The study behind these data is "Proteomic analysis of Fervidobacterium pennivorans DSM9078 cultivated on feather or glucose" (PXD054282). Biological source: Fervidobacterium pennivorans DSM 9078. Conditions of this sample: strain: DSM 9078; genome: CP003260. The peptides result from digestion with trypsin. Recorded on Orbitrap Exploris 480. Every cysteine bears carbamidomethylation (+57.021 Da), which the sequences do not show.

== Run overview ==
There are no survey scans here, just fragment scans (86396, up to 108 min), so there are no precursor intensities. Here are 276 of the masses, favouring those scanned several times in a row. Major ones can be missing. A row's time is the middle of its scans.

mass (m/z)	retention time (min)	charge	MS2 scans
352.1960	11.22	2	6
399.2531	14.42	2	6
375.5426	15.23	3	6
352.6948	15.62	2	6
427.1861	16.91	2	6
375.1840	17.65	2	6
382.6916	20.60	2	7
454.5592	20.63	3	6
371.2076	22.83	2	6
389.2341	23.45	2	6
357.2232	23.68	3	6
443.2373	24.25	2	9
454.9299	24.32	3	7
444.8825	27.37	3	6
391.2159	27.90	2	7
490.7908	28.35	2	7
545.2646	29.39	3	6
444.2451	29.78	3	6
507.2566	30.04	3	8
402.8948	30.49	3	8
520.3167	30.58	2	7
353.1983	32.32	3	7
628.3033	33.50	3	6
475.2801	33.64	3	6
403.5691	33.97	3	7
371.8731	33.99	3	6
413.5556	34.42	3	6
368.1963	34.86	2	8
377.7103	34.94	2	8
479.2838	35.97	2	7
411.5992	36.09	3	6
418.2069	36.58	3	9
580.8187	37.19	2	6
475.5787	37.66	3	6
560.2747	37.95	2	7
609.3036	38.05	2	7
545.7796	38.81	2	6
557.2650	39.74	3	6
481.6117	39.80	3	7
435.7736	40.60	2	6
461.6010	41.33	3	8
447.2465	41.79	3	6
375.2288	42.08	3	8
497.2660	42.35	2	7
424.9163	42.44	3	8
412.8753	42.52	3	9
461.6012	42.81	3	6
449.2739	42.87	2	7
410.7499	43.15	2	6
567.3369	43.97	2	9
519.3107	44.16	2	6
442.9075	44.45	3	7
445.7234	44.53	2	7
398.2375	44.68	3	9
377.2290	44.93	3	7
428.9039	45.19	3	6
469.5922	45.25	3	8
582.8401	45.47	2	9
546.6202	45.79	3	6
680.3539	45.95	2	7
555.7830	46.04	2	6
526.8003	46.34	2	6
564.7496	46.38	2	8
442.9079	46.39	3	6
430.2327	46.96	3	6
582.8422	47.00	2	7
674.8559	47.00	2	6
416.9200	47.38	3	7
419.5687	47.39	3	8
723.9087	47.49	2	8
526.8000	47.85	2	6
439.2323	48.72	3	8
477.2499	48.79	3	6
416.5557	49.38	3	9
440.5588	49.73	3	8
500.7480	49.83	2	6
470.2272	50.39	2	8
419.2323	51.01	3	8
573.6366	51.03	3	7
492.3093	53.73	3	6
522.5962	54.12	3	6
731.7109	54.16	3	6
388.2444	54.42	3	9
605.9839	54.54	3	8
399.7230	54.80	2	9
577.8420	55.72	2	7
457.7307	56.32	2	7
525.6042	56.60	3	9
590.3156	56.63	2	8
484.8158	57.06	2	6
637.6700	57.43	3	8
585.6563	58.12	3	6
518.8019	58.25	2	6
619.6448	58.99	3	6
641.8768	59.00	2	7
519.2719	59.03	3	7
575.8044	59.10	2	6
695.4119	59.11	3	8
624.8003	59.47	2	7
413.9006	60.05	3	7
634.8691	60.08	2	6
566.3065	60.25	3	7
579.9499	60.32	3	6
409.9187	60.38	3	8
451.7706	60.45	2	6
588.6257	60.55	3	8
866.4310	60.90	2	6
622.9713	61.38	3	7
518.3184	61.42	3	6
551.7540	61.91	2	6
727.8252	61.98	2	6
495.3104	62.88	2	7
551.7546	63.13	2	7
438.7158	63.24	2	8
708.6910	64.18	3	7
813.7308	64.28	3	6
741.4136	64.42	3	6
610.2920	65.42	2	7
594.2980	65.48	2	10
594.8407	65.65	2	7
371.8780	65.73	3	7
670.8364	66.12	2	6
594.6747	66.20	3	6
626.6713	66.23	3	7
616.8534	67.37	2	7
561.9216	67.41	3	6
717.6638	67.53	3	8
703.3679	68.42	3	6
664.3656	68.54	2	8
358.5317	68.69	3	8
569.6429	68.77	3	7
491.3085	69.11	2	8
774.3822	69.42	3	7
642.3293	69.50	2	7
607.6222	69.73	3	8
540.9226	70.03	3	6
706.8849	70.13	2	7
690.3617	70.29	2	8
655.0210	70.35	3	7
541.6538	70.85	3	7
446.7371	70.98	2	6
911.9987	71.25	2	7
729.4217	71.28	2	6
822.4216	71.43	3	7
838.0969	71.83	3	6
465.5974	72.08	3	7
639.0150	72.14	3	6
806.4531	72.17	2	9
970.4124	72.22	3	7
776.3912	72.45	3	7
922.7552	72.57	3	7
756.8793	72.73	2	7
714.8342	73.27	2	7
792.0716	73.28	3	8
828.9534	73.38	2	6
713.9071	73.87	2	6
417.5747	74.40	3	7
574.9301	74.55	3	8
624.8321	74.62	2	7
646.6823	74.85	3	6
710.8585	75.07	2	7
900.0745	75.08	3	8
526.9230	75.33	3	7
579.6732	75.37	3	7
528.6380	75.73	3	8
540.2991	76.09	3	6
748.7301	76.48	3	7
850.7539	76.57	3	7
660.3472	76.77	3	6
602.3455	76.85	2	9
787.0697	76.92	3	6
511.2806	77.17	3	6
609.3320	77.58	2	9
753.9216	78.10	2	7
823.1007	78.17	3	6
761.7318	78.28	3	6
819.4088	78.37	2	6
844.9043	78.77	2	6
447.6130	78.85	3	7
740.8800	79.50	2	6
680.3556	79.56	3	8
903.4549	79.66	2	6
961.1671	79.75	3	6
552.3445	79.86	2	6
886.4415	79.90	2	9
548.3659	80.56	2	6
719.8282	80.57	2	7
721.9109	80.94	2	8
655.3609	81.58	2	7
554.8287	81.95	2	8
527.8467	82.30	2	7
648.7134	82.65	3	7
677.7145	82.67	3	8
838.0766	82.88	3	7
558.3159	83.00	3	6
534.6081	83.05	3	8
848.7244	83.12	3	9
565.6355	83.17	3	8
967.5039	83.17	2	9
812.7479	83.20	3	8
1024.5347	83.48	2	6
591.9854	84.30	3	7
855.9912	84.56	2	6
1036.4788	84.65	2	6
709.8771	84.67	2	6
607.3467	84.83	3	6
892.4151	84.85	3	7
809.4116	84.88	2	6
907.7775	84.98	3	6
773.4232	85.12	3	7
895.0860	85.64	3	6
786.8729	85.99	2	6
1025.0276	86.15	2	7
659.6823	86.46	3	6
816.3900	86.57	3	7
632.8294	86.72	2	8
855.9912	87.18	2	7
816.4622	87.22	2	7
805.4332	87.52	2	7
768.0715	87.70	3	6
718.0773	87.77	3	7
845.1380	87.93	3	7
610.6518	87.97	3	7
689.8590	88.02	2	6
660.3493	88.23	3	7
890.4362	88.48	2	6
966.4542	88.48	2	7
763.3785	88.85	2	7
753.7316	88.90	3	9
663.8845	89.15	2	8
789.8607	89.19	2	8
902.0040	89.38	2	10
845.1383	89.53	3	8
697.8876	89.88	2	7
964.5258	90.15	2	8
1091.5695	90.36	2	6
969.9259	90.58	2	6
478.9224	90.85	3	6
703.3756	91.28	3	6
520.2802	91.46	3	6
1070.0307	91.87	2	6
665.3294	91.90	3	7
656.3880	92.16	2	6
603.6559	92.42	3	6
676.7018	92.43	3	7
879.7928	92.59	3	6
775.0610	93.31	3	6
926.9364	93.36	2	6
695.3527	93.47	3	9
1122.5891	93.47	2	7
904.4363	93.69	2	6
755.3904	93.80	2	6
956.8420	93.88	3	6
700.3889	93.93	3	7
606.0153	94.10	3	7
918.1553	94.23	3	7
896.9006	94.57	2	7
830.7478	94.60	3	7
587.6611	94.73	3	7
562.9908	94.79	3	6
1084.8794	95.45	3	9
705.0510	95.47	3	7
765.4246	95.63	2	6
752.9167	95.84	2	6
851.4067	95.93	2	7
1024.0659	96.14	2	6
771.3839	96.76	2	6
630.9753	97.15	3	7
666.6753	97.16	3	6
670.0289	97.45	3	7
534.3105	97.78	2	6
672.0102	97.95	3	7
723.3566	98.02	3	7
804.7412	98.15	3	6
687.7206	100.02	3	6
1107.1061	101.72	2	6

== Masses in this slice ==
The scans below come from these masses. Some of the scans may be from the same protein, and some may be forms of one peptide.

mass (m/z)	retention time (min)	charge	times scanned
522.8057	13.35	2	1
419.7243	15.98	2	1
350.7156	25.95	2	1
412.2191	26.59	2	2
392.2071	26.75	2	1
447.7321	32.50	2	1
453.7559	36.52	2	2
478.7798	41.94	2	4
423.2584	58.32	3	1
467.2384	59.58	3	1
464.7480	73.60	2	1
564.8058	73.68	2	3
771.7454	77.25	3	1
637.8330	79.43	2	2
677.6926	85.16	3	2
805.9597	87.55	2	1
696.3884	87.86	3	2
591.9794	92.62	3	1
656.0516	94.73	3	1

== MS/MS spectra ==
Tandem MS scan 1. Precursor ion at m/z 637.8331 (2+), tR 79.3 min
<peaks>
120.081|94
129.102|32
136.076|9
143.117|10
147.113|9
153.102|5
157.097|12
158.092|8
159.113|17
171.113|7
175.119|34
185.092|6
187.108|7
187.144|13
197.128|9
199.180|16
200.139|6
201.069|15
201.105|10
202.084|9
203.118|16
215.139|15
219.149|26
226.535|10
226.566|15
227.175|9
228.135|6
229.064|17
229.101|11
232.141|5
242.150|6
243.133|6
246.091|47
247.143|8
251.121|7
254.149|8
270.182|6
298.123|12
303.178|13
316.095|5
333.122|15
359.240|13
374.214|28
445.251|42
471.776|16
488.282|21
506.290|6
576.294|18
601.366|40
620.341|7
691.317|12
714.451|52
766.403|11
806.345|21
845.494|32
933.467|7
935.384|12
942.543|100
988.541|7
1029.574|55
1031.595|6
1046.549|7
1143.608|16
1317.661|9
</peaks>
Matched peaks: 942.54 [y8]; 1029.57 [y9]; 714.45 [y6]; 246.09 [b2]; 601.37 [y5]; 175.12 [y1]; 845.49 [y7]; 488.28 [y4]; 229.06 [b2-NH3]; 199.18 [int. LL-CO]; 1143.61 [y10]; 471.78 [y8++]; 333.12 [b3]; 215.14 [int. LE-CO]; 359.24 [y3]; 157.10 [int. SP-CO]; 229.10 [int. PM]; 201.11 [int. PM-CO]; 202.08 [int. NS]; 227.18 [int. LL]; 158.09 [y1-NH3]; 506.29 [y9-H2O++]; 243.13 [int. LE]; 185.09 [int. SP]; 316.10 [b3-NH3]
Rank 1: MNSPMLLEALR (99%)
Protein: Transcription termination/antitermination protein NusA (nusA, H9UC04)

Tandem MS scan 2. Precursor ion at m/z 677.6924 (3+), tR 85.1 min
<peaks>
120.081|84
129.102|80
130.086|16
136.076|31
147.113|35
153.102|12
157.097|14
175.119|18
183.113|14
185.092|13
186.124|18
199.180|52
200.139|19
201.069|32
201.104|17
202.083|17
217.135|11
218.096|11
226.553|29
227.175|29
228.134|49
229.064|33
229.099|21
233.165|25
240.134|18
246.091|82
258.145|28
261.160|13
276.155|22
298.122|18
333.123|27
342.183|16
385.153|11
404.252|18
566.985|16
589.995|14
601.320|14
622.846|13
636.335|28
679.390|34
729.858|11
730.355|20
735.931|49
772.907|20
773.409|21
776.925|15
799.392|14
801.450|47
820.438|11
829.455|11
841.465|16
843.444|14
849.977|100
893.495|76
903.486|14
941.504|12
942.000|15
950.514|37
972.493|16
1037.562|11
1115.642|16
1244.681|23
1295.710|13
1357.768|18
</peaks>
Compared with scan 1, this peptide measures about 756.40 Da heavier. Recurring here: that scan's b2 and b3. Moved by the same mass, divided by the ion's charge: that scan's y3 to 1115.64 (y9 here), y4 to 1244.68 (y10 here), y5 to 1357.77 (y11 here), y8++ to 849.98 (y14++ here).
Matched peaks: 849.98 [y14++]; 246.09 [b2]; 129.10 [y1-H2O]; 893.50 [y15++]; 199.18 [int. LL-CO]; 735.93 [y12++]; 801.45 [y13++]; 950.51 [y16++]; 147.11 [y1]; 679.39 [y11++]; 229.06 [b2-NH3]; 227.18 [int. LL]; 258.15 [y2-H2O]; 333.12 [b3]; 1244.68 [y10]; 276.16 [y2]; 229.10 [int. PM]; 404.25 [y3]; 1357.77 [y11]; 202.08 [int. NS]; 201.10 [int. PM-CO]; 342.18 [int. PML]; 566.99 [y14+++]; 1115.64 [y9]; 130.09 [y1-NH3]; 841.47 [y14-NH3++]; 942.00 [y16-NH3++]; 157.10 [int. SP-CO]; 622.85 [y10++]; 185.09 [int. SP]; 941.50 [y16-H2O++]; 218.10 [a2]
Rank 1: MNSPMLLEALRELEKEK (99%)
Protein: Transcription termination/antitermination protein NusA (nusA, H9UC04)

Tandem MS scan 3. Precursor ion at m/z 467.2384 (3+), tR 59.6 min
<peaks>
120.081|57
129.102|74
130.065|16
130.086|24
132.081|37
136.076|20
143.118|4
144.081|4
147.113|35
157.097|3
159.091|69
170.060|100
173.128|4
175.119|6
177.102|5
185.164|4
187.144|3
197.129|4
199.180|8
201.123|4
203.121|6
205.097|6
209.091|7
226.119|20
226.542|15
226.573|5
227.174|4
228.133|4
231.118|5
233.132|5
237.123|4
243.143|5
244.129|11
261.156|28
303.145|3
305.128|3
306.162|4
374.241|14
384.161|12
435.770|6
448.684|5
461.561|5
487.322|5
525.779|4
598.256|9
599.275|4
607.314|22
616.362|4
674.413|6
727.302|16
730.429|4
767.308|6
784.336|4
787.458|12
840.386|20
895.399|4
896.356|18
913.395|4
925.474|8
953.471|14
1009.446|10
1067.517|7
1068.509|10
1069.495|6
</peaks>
Matched peaks: 129.10 [y1-H2O]; 159.09 [W immonium]; 147.11 [y1]; 261.16 [y2]; 130.09 [y1-NH3]; 607.31 [y9++]; 136.08 [Y immonium]; 896.36 [b6-NH3]; 374.24 [y3]; 384.16 [b5-NH3++]; 244.13 [y2-NH3]; 1009.45 [b7-NH3]; 767.31 [b5-NH3]; 448.68 [b6-NH3++]; 243.14 [y2-H2O]; 461.56 [precursor-NH3+++]; 487.32 [y4]; 525.78 [y8++]; 784.34 [b5]; 913.40 [b6]; 616.36 [y5]
Rank 1: WYRYDELLNK (99%)
Protein: Probable nicotinate-nucleotide adenylyltransferase (nadD, H9U9X3)

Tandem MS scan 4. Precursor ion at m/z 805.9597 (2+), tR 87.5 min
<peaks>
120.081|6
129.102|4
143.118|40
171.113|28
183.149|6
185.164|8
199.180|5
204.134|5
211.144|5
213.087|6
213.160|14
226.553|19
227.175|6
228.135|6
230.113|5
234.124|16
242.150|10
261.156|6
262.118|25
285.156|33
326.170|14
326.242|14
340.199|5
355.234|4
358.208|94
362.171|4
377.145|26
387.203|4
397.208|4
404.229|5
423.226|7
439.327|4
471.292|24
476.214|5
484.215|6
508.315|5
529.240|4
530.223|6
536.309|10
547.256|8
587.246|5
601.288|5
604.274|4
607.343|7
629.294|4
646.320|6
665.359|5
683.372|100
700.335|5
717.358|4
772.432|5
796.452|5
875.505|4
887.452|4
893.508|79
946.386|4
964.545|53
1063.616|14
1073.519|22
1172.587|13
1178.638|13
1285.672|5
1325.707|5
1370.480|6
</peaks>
Matched peaks: 285.16 [int. LGN]; 1073.52 [y10]; 213.16 [b2]; 326.24 [b3]; 1172.59 [y11]; 242.15 [int. ALG]; 185.16 [a2]; 1285.67 [y12]; 772.43 [y7]; 439.33 [b4]; 887.45 [y8]
Rank 1: VILLVGEDALGNIER (90%)
Protein: Probable nicotinate-nucleotide adenylyltransferase (nadD, H9U9X3)

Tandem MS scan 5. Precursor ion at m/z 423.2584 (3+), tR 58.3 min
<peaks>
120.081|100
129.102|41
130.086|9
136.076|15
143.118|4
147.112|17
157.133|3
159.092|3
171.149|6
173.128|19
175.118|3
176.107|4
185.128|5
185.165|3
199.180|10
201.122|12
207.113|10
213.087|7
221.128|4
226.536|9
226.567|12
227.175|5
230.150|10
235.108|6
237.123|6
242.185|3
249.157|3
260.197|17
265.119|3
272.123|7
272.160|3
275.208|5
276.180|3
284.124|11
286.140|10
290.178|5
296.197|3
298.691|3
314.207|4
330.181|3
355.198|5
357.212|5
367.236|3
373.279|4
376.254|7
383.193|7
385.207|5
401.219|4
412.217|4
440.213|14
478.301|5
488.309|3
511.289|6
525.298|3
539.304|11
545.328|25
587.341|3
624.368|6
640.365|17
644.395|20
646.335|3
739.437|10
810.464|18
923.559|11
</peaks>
Matched peaks: 129.10 [y1-H2O]; 545.33 [y5]; 644.40 [y6]; 147.11 [y1]; 260.20 [y2]; 130.09 [y1-NH3]; 624.37 [b6]; 373.28 [y3]; 525.30 [b5]; 242.19 [b2]; 488.31 [y4]
Rank 1: IKPDAVVGDIIK (99%)
Protein: Transcription termination/antitermination protein NusA (nusA, H9UC04)
Probable second peptide in the scan: FSILAVTYTKK (3+), giving 235.11 [b2]; 275.21 [y2]; 376.25 [y3]; 640.37 [y5]; 739.44 [y6]; 810.46 [y7]; 923.56 [y8]

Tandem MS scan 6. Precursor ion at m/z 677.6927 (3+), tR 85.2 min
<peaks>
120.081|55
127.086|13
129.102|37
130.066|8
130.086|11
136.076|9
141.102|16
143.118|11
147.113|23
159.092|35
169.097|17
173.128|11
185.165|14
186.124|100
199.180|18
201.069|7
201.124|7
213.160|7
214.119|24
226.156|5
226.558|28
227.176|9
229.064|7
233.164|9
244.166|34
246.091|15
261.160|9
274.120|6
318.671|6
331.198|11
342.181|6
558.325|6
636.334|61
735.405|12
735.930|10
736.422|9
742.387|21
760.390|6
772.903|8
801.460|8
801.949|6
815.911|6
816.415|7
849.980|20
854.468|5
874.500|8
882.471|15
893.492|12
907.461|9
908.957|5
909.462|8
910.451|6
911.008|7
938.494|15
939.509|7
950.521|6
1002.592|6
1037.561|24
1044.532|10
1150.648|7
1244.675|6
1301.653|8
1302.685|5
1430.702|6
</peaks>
The same precursor as scan 2 and at about the same time. The peaks in common include that scan's b2, y1, y10, y12++, y14++, y15++ and y16++.
Matched peaks: 129.10 [y1-H2O]; 147.11 [y1]; 849.98 [y14++]; 246.09 [b2]; 893.49 [y15++]; 130.09 [y1-NH3]; 735.93 [y12++]; 229.06 [b2-NH3]; 950.52 [y16++]; 1244.68 [y10]; 558.33 [y9++]
Rank 1: MNSPMLLEALRELEKEK (90%)
Protein: Transcription termination/antitermination protein NusA (nusA, H9UC04)
Probable second peptide in the scan: GLGNLKPEEVIFVPGFSTK (3+), giving 636.33 [y6]; 735.41 [y7]; 882.47 [y8]; 938.49 [b9]; 1037.56 [b10]; 1150.65 [b11]

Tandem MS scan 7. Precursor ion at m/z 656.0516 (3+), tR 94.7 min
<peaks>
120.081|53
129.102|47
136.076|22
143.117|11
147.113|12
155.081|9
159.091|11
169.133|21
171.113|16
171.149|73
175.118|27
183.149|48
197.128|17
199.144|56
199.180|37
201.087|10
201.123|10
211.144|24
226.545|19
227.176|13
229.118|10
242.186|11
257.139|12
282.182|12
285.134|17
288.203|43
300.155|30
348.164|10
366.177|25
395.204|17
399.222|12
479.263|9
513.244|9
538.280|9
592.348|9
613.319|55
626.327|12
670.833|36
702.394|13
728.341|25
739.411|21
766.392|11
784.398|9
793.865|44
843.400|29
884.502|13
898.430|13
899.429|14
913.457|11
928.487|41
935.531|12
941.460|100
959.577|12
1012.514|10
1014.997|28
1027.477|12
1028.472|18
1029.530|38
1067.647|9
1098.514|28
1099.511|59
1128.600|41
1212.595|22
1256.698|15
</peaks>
Matched peaks: 171.15 [a2]; 199.14 [b2]; 288.20 [y2]; 928.49 [y7]; 1128.60 [y9]; 1029.53 [y8]; 300.16 [int. VAE]; 175.12 [y1]; 1256.70 [y10]; 702.39 [y5]; 884.50 [y15++]; 399.22 [int. VVAE]; 159.09 [W immonium]; 1012.51 [y8-NH3]
Rank 1: VVVAEVLKVTPEWLDIR (99%)
Protein: Transcription termination/antitermination protein NusA (nusA, H9UC04)

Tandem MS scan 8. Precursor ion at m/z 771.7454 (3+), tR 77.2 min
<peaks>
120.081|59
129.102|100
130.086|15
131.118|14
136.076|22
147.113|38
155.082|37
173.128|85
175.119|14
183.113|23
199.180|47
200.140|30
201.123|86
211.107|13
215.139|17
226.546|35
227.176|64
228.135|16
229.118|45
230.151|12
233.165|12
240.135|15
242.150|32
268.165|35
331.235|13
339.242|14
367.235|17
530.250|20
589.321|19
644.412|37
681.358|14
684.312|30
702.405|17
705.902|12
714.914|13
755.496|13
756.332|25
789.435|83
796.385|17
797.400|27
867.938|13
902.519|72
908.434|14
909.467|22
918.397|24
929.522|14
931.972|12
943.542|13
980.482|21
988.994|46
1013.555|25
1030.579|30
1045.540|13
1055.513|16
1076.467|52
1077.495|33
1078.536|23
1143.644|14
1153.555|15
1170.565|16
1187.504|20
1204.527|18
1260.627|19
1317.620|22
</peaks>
Matched peaks: 129.10 [y1-H2O]; 201.12 [a2]; 789.44 [y7]; 902.52 [y8]; 229.12 [b2]; 147.11 [y1]; 1030.58 [y9]; 1013.56 [y9-NH3]; 909.47 [b8-H2O]; 589.32 [y5]; 702.41 [y6]; 1170.57 [b10]; 130.09 [y1-NH3]; 331.24 [y3]; 211.11 [b2-H2O]
Rank 1: EVVEKVENENLQISLEEALK (90%)
Protein: Transcription termination/antitermination protein NusA (nusA, H9UC04)

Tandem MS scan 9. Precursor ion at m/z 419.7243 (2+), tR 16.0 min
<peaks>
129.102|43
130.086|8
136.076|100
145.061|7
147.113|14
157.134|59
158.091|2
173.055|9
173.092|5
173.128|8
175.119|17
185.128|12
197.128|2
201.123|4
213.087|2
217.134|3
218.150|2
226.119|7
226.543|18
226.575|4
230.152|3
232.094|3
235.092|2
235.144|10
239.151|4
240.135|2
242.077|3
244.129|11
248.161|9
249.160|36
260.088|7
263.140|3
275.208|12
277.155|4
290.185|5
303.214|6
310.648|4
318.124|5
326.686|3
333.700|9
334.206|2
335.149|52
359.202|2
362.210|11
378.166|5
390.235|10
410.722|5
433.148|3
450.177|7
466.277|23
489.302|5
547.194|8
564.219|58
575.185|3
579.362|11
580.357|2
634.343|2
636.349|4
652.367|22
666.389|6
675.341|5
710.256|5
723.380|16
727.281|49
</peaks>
Matched peaks: 136.08 [Y immonium]; 466.28 [y3]; 175.12 [y1]; 579.36 [y4]; 362.21 [y6++]; 173.06 [b2]; 333.70 [y5++]; 145.06 [a2]; 260.09 [b3]; 303.21 [y2]; 666.39 [y5]; 290.19 [y4++]; 410.72 [precursor-H2O++]; 242.08 [b3-H2O]; 232.09 [a3]; 158.09 [y1-NH3]
Rank 1: DGSLYKR (99%)
Protein: Probable nicotinate-nucleotide adenylyltransferase (nadD, H9U9X3)

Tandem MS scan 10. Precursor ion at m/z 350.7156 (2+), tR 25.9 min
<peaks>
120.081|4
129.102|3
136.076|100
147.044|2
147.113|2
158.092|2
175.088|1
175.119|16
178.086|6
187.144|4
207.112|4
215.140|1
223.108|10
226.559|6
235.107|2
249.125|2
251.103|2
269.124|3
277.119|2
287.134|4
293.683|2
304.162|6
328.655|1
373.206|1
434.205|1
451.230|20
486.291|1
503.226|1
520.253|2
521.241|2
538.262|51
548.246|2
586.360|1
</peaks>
Matched peaks: none made
Rank 1: unknown

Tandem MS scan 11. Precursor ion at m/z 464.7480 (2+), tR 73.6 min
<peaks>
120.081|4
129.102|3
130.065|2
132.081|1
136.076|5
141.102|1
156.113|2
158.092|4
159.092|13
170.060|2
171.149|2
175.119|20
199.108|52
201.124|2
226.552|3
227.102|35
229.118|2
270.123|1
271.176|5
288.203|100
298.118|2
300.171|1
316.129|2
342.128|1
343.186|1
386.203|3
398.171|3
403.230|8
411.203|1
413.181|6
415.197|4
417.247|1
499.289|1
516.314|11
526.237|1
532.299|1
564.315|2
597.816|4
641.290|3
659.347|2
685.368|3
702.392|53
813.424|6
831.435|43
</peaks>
Compared with scan 7, the neutral mass is about 1037.65 Da lighter. The peaks in common include that scan's y1, y2 and y5.
Matched peaks: 288.20 [y2]; 702.39 [y5]; 199.11 [a2]; 831.44 [y6]; 227.10 [b2]; 175.12 [y1]; 159.09 [W immonium]; 516.31 [y4]; 403.23 [y3]; 413.18 [b3]; 813.42 [y6-H2O]; 271.18 [y2-NH3]; 415.20 [int. WLD]; 158.09 [y1-NH3]; 641.29 [b5]; 386.20 [y3-NH3]; 685.37 [y5-NH3]; 229.12 [int. LD]; 298.12 [int. EW-H2O]; 316.13 [int. EW]; 201.12 [int. LD-CO]; 300.17 [int. WL]; 343.19 [y5-NH3++]; 499.29 [y4-NH3]
Rank 1: PEWLDIR (99%)
Protein: Transcription termination/antitermination protein NusA (nusA, H9UC04)

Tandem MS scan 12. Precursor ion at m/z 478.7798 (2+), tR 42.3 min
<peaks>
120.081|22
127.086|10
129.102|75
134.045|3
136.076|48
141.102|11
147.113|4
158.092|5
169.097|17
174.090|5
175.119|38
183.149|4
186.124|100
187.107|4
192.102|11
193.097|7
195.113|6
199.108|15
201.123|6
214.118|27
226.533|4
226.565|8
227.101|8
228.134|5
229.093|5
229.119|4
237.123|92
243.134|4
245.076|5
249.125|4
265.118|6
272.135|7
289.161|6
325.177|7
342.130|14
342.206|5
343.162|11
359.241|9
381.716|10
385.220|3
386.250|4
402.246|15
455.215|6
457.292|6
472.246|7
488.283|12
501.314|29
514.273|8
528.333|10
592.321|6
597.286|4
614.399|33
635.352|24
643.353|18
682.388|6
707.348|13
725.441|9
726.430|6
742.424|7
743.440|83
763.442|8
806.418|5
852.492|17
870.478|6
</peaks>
Matched peaks: 186.12 [a2]; 743.44 [y6]; 175.12 [y1]; 614.40 [y5]; 501.31 [y4]; 214.12 [b2]; 402.25 [y3]; 343.16 [b3]; 272.14 [y2-NH3]; 289.16 [y2]; 158.09 [y1-NH3]; 385.22 [y3-NH3]
Rank 1: NVEIVINR (99%)
Protein: Transcription termination/antitermination protein NusA (nusA, H9UC04)

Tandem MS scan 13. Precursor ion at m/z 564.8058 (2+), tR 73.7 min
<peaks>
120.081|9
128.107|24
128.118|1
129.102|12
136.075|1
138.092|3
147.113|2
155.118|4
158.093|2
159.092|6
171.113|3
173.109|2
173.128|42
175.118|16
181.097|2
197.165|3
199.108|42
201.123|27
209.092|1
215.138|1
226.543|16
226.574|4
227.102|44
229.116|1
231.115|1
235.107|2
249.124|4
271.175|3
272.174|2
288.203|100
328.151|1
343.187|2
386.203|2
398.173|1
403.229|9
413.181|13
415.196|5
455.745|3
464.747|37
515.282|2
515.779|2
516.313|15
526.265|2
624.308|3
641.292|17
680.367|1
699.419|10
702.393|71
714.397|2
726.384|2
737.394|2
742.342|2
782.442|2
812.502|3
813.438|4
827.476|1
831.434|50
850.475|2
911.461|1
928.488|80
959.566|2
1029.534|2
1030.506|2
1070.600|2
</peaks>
Compared with scan 11, the neutral mass is about 200.12 Da heavier. Recurring here: that scan's y1, y2, y3, y4, y5 and y6.
Matched peaks: 288.20 [y2]; 928.49 [y7]; 702.39 [y5]; 831.43 [y6]; 227.10 [int. PE]; 199.11 [int. TP]; 173.13 [a2]; 464.75 [y7++]; 201.12 [b2]; 641.29 [int. PEWLD]; 175.12 [y1]; 516.31 [y4]; 413.18 [int. PEW]; 403.23 [y3]; 159.09 [W immonium]; 415.20 [int. WLD]; 455.75 [y7-H2O++]; 271.18 [y2-NH3]; 171.11 [int. TP-CO]; 526.27 [int. PEWL]; 1029.53 [y8]; 726.38 [b6]; 343.19 [y5-NH3++]; 181.10 [int. TP-H2O]; 158.09 [y1-NH3]; 386.20 [y3-NH3]; 209.09 [int. PE-H2O]; 328.15 [int. TPE]; 911.46 [y7-NH3]
Rank 1: VTPEWLDIR (99%)
Protein: Transcription termination/antitermination protein NusA (nusA, H9UC04)

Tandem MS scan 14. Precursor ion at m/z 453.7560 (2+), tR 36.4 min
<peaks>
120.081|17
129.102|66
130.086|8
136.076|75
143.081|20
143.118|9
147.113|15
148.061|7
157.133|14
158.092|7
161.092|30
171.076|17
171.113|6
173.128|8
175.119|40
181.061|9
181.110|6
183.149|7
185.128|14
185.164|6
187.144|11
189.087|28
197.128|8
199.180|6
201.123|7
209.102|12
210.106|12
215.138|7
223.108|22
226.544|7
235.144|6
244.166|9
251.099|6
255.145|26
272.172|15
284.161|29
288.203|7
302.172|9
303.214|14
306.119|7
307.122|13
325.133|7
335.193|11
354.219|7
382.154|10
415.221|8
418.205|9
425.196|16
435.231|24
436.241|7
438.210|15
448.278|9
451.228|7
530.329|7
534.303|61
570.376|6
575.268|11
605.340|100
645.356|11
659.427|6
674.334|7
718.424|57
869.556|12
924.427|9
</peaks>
Matched peaks: 605.34 [y5]; 136.08 [Y immonium]; 534.30 [y4]; 718.42 [y6]; 175.12 [y1]; 161.09 [a2]; 284.16 [b3-H2O]; 189.09 [b2]; 255.15 [y2-NH3]; 435.23 [y3]; 171.08 [b2-H2O]; 272.17 [y2]; 157.13 [int. LA-CO]; 185.13 [int. LA]; 187.14 [int. TL-CO]; 143.12 [int. AV-CO]; 418.21 [y3-NH3]; 302.17 [b3]; 197.13 [int. TL-H2O]; 158.09 [y1-NH3]; 215.14 [int. TL]; 171.11 [int. AV]
Rank 1: STLAVYPR (99%)
Protein: Probable nicotinate-nucleotide adenylyltransferase (nadD, H9U9X3)

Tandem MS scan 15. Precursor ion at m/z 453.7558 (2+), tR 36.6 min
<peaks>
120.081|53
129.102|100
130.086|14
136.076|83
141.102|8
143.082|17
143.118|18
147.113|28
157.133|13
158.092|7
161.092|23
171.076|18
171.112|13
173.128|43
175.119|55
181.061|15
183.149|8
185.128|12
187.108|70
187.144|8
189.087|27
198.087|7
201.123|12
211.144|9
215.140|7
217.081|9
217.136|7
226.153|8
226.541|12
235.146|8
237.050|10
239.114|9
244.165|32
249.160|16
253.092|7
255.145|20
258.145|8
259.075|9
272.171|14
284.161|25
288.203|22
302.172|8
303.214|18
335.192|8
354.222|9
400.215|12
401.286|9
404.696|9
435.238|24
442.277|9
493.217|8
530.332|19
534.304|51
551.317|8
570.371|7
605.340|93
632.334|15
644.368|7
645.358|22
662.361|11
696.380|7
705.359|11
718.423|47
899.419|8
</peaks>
The same precursor as scan 14 and at about the same time. The peaks in common include scan 14's b2, b3, y1, y2, y3, y4, y5 and y6.
Matched peaks: 605.34 [y5]; 136.08 [Y immonium]; 175.12 [y1]; 534.30 [y4]; 718.42 [y6]; 189.09 [b2]; 284.16 [b3-H2O]; 435.24 [y3]; 161.09 [a2]; 255.15 [y2-NH3]; 171.08 [b2-H2O]; 272.17 [y2]; 302.17 [b3]; 158.09 [y1-NH3]
Rank 1: STLAVYPR (99%)
Protein: Probable nicotinate-nucleotide adenylyltransferase (nadD, H9U9X3)

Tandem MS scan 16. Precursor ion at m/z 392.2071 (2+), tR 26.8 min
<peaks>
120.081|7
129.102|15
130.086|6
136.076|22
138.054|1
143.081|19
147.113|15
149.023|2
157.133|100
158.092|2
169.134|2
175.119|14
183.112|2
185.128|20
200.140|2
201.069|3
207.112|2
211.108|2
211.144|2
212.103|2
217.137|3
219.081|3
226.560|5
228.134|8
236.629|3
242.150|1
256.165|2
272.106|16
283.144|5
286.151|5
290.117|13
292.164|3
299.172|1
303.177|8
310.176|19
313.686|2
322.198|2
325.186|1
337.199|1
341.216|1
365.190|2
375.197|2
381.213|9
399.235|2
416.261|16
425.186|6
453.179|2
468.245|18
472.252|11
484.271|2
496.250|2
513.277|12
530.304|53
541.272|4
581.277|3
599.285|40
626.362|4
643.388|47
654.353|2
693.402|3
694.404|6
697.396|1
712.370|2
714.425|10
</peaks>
Matched peaks: 157.13 [a2]; 599.29 [y5]; 136.08 [Y immonium]; 185.13 [b2]; 310.18 [y2]; 468.25 [y4]; 272.11 [int. MSA-H2O]; 129.10 [y1-H2O]; 147.11 [y1]; 290.12 [int. MSA]; 381.21 [y3]; 130.09 [y1-NH3]; 292.16 [y2-H2O]; 219.08 [int. MS]; 581.28 [y5-H2O]; 201.07 [int. MS-H2O]; 712.37 [y6]; 453.18 [int. MSAY]
Rank 1: AIMSAYK (99%)
Protein: Transcription termination/antitermination protein NusA (nusA, H9UC04)

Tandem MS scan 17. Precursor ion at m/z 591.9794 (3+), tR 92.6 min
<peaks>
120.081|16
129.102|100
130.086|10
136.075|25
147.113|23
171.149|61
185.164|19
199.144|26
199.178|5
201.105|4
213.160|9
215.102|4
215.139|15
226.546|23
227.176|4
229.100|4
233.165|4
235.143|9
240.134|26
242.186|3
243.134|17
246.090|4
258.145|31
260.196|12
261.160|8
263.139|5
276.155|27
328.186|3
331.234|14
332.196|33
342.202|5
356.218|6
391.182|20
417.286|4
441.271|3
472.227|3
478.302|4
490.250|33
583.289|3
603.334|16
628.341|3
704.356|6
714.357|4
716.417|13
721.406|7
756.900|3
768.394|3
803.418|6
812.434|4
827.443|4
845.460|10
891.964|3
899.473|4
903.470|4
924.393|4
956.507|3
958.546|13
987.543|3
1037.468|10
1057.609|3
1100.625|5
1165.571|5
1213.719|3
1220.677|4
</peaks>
Compared with scan 2, the neutral mass is about 257.14 Da lighter. Recurring here: that scan's b2, y1 and y2. Shifted by that mass, divided by the ion's charge: that scan's y10 to 987.54 (y8 here), y11 to 1100.63 (y9 here), y14++ to 721.41 (y12++ here).
Matched peaks: 129.10 [y1-H2O]; 258.15 [y2-H2O]; 276.16 [y2]; 147.11 [y1]; 130.09 [y1-NH3]; 721.41 [y12++]; 1100.63 [y9]; 246.09 [b2]; 1213.72 [y10]; 987.54 [y8]
Rank 1: MNSPMLLEALRELEK (90%)
Protein: Transcription termination/antitermination protein NusA (nusA, H9UC04)

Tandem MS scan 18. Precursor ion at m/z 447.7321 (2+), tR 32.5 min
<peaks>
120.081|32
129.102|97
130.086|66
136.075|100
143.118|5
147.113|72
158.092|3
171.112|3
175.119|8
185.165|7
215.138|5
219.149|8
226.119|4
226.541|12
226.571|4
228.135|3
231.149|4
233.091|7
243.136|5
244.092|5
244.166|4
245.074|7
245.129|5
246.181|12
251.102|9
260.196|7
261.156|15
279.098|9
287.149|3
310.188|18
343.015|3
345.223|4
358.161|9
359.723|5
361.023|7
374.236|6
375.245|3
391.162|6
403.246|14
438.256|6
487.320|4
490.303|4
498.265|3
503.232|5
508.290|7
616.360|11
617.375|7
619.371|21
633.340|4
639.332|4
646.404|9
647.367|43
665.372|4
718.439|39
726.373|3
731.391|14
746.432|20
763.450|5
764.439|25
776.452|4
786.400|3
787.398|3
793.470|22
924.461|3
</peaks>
Compared with scan 3, this peptide measures about 505.24 Da lighter. Shared peaks include scan 3's y1, y2, y3, y4 and y5. Shifted by that mass: that scan's b5 to 279.10 (b2 here).
Matched peaks: 136.08 [Y immonium]; 129.10 [y1-H2O]; 147.11 [y1]; 130.09 [y1-NH3]; 261.16 [y2]; 731.39 [y6]; 616.36 [y5]; 251.10 [a2]; 358.16 [int. DEL]; 279.10 [b2]; 374.24 [y3]; 487.32 [y4]; 244.17 [y4++]
Rank 1: YDELLNK (99%)
Protein: Probable nicotinate-nucleotide adenylyltransferase (nadD, H9U9X3)

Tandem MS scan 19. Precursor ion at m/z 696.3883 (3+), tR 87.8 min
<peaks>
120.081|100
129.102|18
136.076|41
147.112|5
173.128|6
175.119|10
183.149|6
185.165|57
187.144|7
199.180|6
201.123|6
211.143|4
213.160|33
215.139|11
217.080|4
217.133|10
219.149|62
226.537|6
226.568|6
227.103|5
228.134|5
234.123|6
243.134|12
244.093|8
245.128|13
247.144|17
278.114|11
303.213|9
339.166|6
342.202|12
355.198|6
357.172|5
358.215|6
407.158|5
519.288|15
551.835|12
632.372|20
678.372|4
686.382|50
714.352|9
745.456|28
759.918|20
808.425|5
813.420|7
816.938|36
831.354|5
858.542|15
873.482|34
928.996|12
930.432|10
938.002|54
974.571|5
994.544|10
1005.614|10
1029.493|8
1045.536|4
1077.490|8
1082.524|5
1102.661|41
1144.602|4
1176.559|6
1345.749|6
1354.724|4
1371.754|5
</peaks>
Matched peaks: 120.08 [F immonium]; 185.17 [a2]; 938.00 [y16++]; 686.38 [y12++]; 816.94 [y14++]; 873.48 [y15++]; 213.16 [b2]; 759.92 [y13++]; 245.13 [int. FP]; 929.00 [y16-H2O++]; 342.20 [b3]; 243.13 [int. LE]; 215.14 [int. LE-CO]; 217.13 [int. FP-CO]; 994.54 [y17++]; 175.12 [y1]; 358.22 [int. FPI]; 183.15 [int. PI-CO]; 228.13 [int. LN]; 808.43 [y14-NH3++]; 1371.75 [y12]; 1144.60 [y10-NH3]; 1045.54 [y9-NH3]; 217.08 [int. SE]; 1354.72 [y12-NH3]; 211.14 [int. PI]
Rank 1: VLELNFPIVEVSSSEIRR (90%)
Protein: Probable nicotinate-nucleotide adenylyltransferase (nadD, H9U9X3)

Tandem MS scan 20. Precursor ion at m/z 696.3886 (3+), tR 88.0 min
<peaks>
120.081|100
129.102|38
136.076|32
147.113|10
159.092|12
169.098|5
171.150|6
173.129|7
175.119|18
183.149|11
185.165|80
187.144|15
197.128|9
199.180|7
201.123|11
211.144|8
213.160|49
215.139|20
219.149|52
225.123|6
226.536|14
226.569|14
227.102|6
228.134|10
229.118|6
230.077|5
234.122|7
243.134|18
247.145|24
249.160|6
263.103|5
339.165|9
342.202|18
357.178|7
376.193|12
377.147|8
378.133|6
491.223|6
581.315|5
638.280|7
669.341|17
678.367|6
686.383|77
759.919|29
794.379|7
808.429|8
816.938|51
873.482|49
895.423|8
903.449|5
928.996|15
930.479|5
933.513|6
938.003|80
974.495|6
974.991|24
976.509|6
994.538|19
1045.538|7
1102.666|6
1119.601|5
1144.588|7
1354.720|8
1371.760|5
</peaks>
Same precursor as scan 19 and at about the same time. The peaks in common include scan 19's y1, y12, y12++, y13++, y14++, y15++, y16++ and y17++.
Matched peaks: 120.08 [F immonium]; 938.00 [y16++]; 185.17 [a2]; 686.38 [y12++]; 816.94 [y14++]; 873.48 [y15++]; 213.16 [b2]; 759.92 [y13++]; 215.14 [int. LE-CO]; 994.54 [y17++]; 342.20 [b3]; 243.13 [int. LE]; 175.12 [y1]; 929.00 [y16-H2O++]; 183.15 [int. PI-CO]; 201.12 [int. VE-CO]; 228.13 [int. LN]; 339.17 [int. ELN-H2O]; 808.43 [y14-NH3++]; 211.14 [int. PI]; 357.18 [int. ELN]; 1144.59 [y10-NH3]; 933.51 [y8]; 225.12 [int. LE-H2O]; 229.12 [int. VE]; 1371.76 [y12]; 581.32 [y10++]
Rank 1: VLELNFPIVEVSSSEIRR (99%)
Protein: Probable nicotinate-nucleotide adenylyltransferase (nadD, H9U9X3)

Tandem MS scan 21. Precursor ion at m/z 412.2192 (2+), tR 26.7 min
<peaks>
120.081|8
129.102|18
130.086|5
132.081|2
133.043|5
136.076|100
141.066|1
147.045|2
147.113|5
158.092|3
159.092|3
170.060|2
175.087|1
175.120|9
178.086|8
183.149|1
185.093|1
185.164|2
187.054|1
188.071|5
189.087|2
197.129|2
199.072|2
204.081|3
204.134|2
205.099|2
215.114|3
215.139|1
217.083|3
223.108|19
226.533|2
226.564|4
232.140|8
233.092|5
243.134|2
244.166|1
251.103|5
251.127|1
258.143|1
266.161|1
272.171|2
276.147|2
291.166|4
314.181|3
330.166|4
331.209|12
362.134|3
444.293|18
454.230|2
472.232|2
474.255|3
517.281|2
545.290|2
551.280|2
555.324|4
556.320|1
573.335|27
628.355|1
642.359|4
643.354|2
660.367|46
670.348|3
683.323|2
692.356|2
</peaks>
Matched peaks: 136.08 [Y immonium]; 660.37 [y6]; 573.34 [y5]; 223.11 [a2]; 444.29 [y4]; 331.21 [y3]; 175.12 [y1]; 232.14 [y2]; 233.09 [b2-H2O]; 251.10 [b2]; 555.32 [y5-H2O]; 330.17 [int. SEL]; 642.36 [y6-H2O]; 215.11 [y2-NH3]; 314.18 [y3-NH3]; 217.08 [int. SE]; 362.13 [b3-H2O]; 158.09 [y1-NH3]; 243.13 [int. EL]; 199.07 [int. SE-H2O]; 189.09 [int. SE-CO]; 215.14 [int. EL-CO]
Rank 1: YSELVGR (99%)
Protein: Transcription termination/antitermination protein NusA (nusA, H9UC04)
Probable second peptide in the scan: WREPNPYSGK (3+), giving 147.11 [y1]; 204.13 [y2]; 291.17 [y3]; 454.23 [y4]; 472.23 [b3]; 551.28 [y5]; 683.32 [b5]

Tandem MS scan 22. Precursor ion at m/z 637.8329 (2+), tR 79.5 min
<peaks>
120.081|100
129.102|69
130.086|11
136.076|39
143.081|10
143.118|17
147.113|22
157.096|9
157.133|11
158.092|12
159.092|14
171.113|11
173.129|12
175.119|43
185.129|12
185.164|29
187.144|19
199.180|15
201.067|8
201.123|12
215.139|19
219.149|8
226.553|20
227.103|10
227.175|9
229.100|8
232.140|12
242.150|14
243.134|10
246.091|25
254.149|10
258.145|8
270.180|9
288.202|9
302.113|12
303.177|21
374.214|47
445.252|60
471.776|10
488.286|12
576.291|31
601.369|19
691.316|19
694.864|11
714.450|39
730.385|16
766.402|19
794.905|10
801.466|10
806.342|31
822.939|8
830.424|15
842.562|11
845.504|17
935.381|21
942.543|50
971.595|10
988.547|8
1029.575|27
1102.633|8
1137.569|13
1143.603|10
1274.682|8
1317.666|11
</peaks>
The same precursor as scan 1 and at about the same time. Recurring here: scan 1's b2, y1, y4, y5, y6, y8, y8++ and y9.
Matched peaks: 942.54 [y8]; 175.12 [y1]; 714.45 [y6]; 1029.58 [y9]; 246.09 [b2]; 601.37 [y5]; 158.09 [y1-NH3]; 488.29 [y4]; 471.78 [y8++]; 288.20 [y2]
Rank 1: MNSPMLLEALR (99%)
Protein: Transcription termination/antitermination protein NusA (nusA, H9UC04)

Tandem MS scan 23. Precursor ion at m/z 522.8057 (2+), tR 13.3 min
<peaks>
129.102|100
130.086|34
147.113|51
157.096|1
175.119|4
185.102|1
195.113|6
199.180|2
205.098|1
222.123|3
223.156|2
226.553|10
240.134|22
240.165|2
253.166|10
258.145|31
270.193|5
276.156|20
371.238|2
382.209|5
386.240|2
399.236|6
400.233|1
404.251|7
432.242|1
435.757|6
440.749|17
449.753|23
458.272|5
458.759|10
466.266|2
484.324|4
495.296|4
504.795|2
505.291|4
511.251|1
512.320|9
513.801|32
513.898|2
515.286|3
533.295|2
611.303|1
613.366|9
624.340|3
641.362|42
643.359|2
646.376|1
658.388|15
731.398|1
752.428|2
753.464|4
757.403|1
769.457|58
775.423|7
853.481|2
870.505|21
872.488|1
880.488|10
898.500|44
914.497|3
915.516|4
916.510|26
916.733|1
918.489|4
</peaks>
Matched peaks: 129.10 [y1-H2O]; 769.46 [b6]; 147.11 [y1]; 898.50 [b7]; 641.36 [b5]; 130.09 [y1-NH3]; 513.80 [precursor-H2O++]; 258.15 [y2-H2O]; 449.75 [b7++]; 870.51 [a7]; 276.16 [y2]; 440.75 [b7-H2O++]; 880.49 [b7-H2O]; 253.17 [b2-NH3]; 512.32 [b4]; 613.37 [a5]; 404.25 [y3]; 775.42 [y6]; 399.24 [b3]; 270.19 [b2]; 382.21 [b3-NH3]; 484.32 [a4]; 495.30 [b4-NH3]; 515.29 [y4-H2O]; 914.50 [y7-NH3]; 624.34 [b5-NH3]; 371.24 [a3]; 533.30 [y4]; 752.43 [b6-NH3]; 466.27 [y7++]; 386.24 [y3-H2O]; 757.40 [y6-H2O]; 646.38 [y5]
Rank 1: IREIEKEK (50%) or LRELEKEK (50%)
Mass alone cannot separate the I and L versions.
Protein: Transcription termination/antitermination protein NusA (nusA, H9UC04)

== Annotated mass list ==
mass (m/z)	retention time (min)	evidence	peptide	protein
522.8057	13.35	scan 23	IREIEKEK (I or L uncertain)	nusA
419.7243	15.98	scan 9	DGSLYKR	nadD
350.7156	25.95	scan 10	not assigned	-
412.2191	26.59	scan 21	YSELVGR	nusA
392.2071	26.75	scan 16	AIMSAYK	nusA
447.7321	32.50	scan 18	YDELLNK	nadD
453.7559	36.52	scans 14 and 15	STLAVYPR	nadD
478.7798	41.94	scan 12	NVEIVINR	nusA
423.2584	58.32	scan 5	IKPDAVVGDIIK	nusA
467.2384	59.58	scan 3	WYRYDELLNK	nadD
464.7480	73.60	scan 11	PEWLDIR	nusA
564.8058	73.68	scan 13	VTPEWLDIR	nusA
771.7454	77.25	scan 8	EVVEKVENENLQISLEEALK	nusA
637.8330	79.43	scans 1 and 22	MNSPMLLEALR	nusA
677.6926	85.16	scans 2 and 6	MNSPMLLEALRELEKEK	nusA
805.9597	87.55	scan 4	VILLVGEDALGNIER	nadD
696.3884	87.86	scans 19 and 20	VLELNFPIVEVSSSEIRR	nadD
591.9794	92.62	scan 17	MNSPMLLEALRELEK	nusA
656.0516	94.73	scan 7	VVVAEVLKVTPEWLDIR	nusA

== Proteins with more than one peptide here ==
- Scans 1, 2, 5, 6, 7, 8, 11, 12, 13, 16, 17, 21, 22 and 23: 12 peptides of Transcription termination/antitermination protein NusA (nusA, H9UC04). These scans cover residues 1-17, 31-37, 44-51, 63-94 and 130-153 of its 344 residues.
- Scans 3, 4, 9, 14, 15, 18, 19 and 20: 6 peptides of Probable nicotinate-nucleotide adenylyltransferase (nadD, H9U9X3). These scans cover residues 118-150, 153-159 and 171-188 of its 221 residues.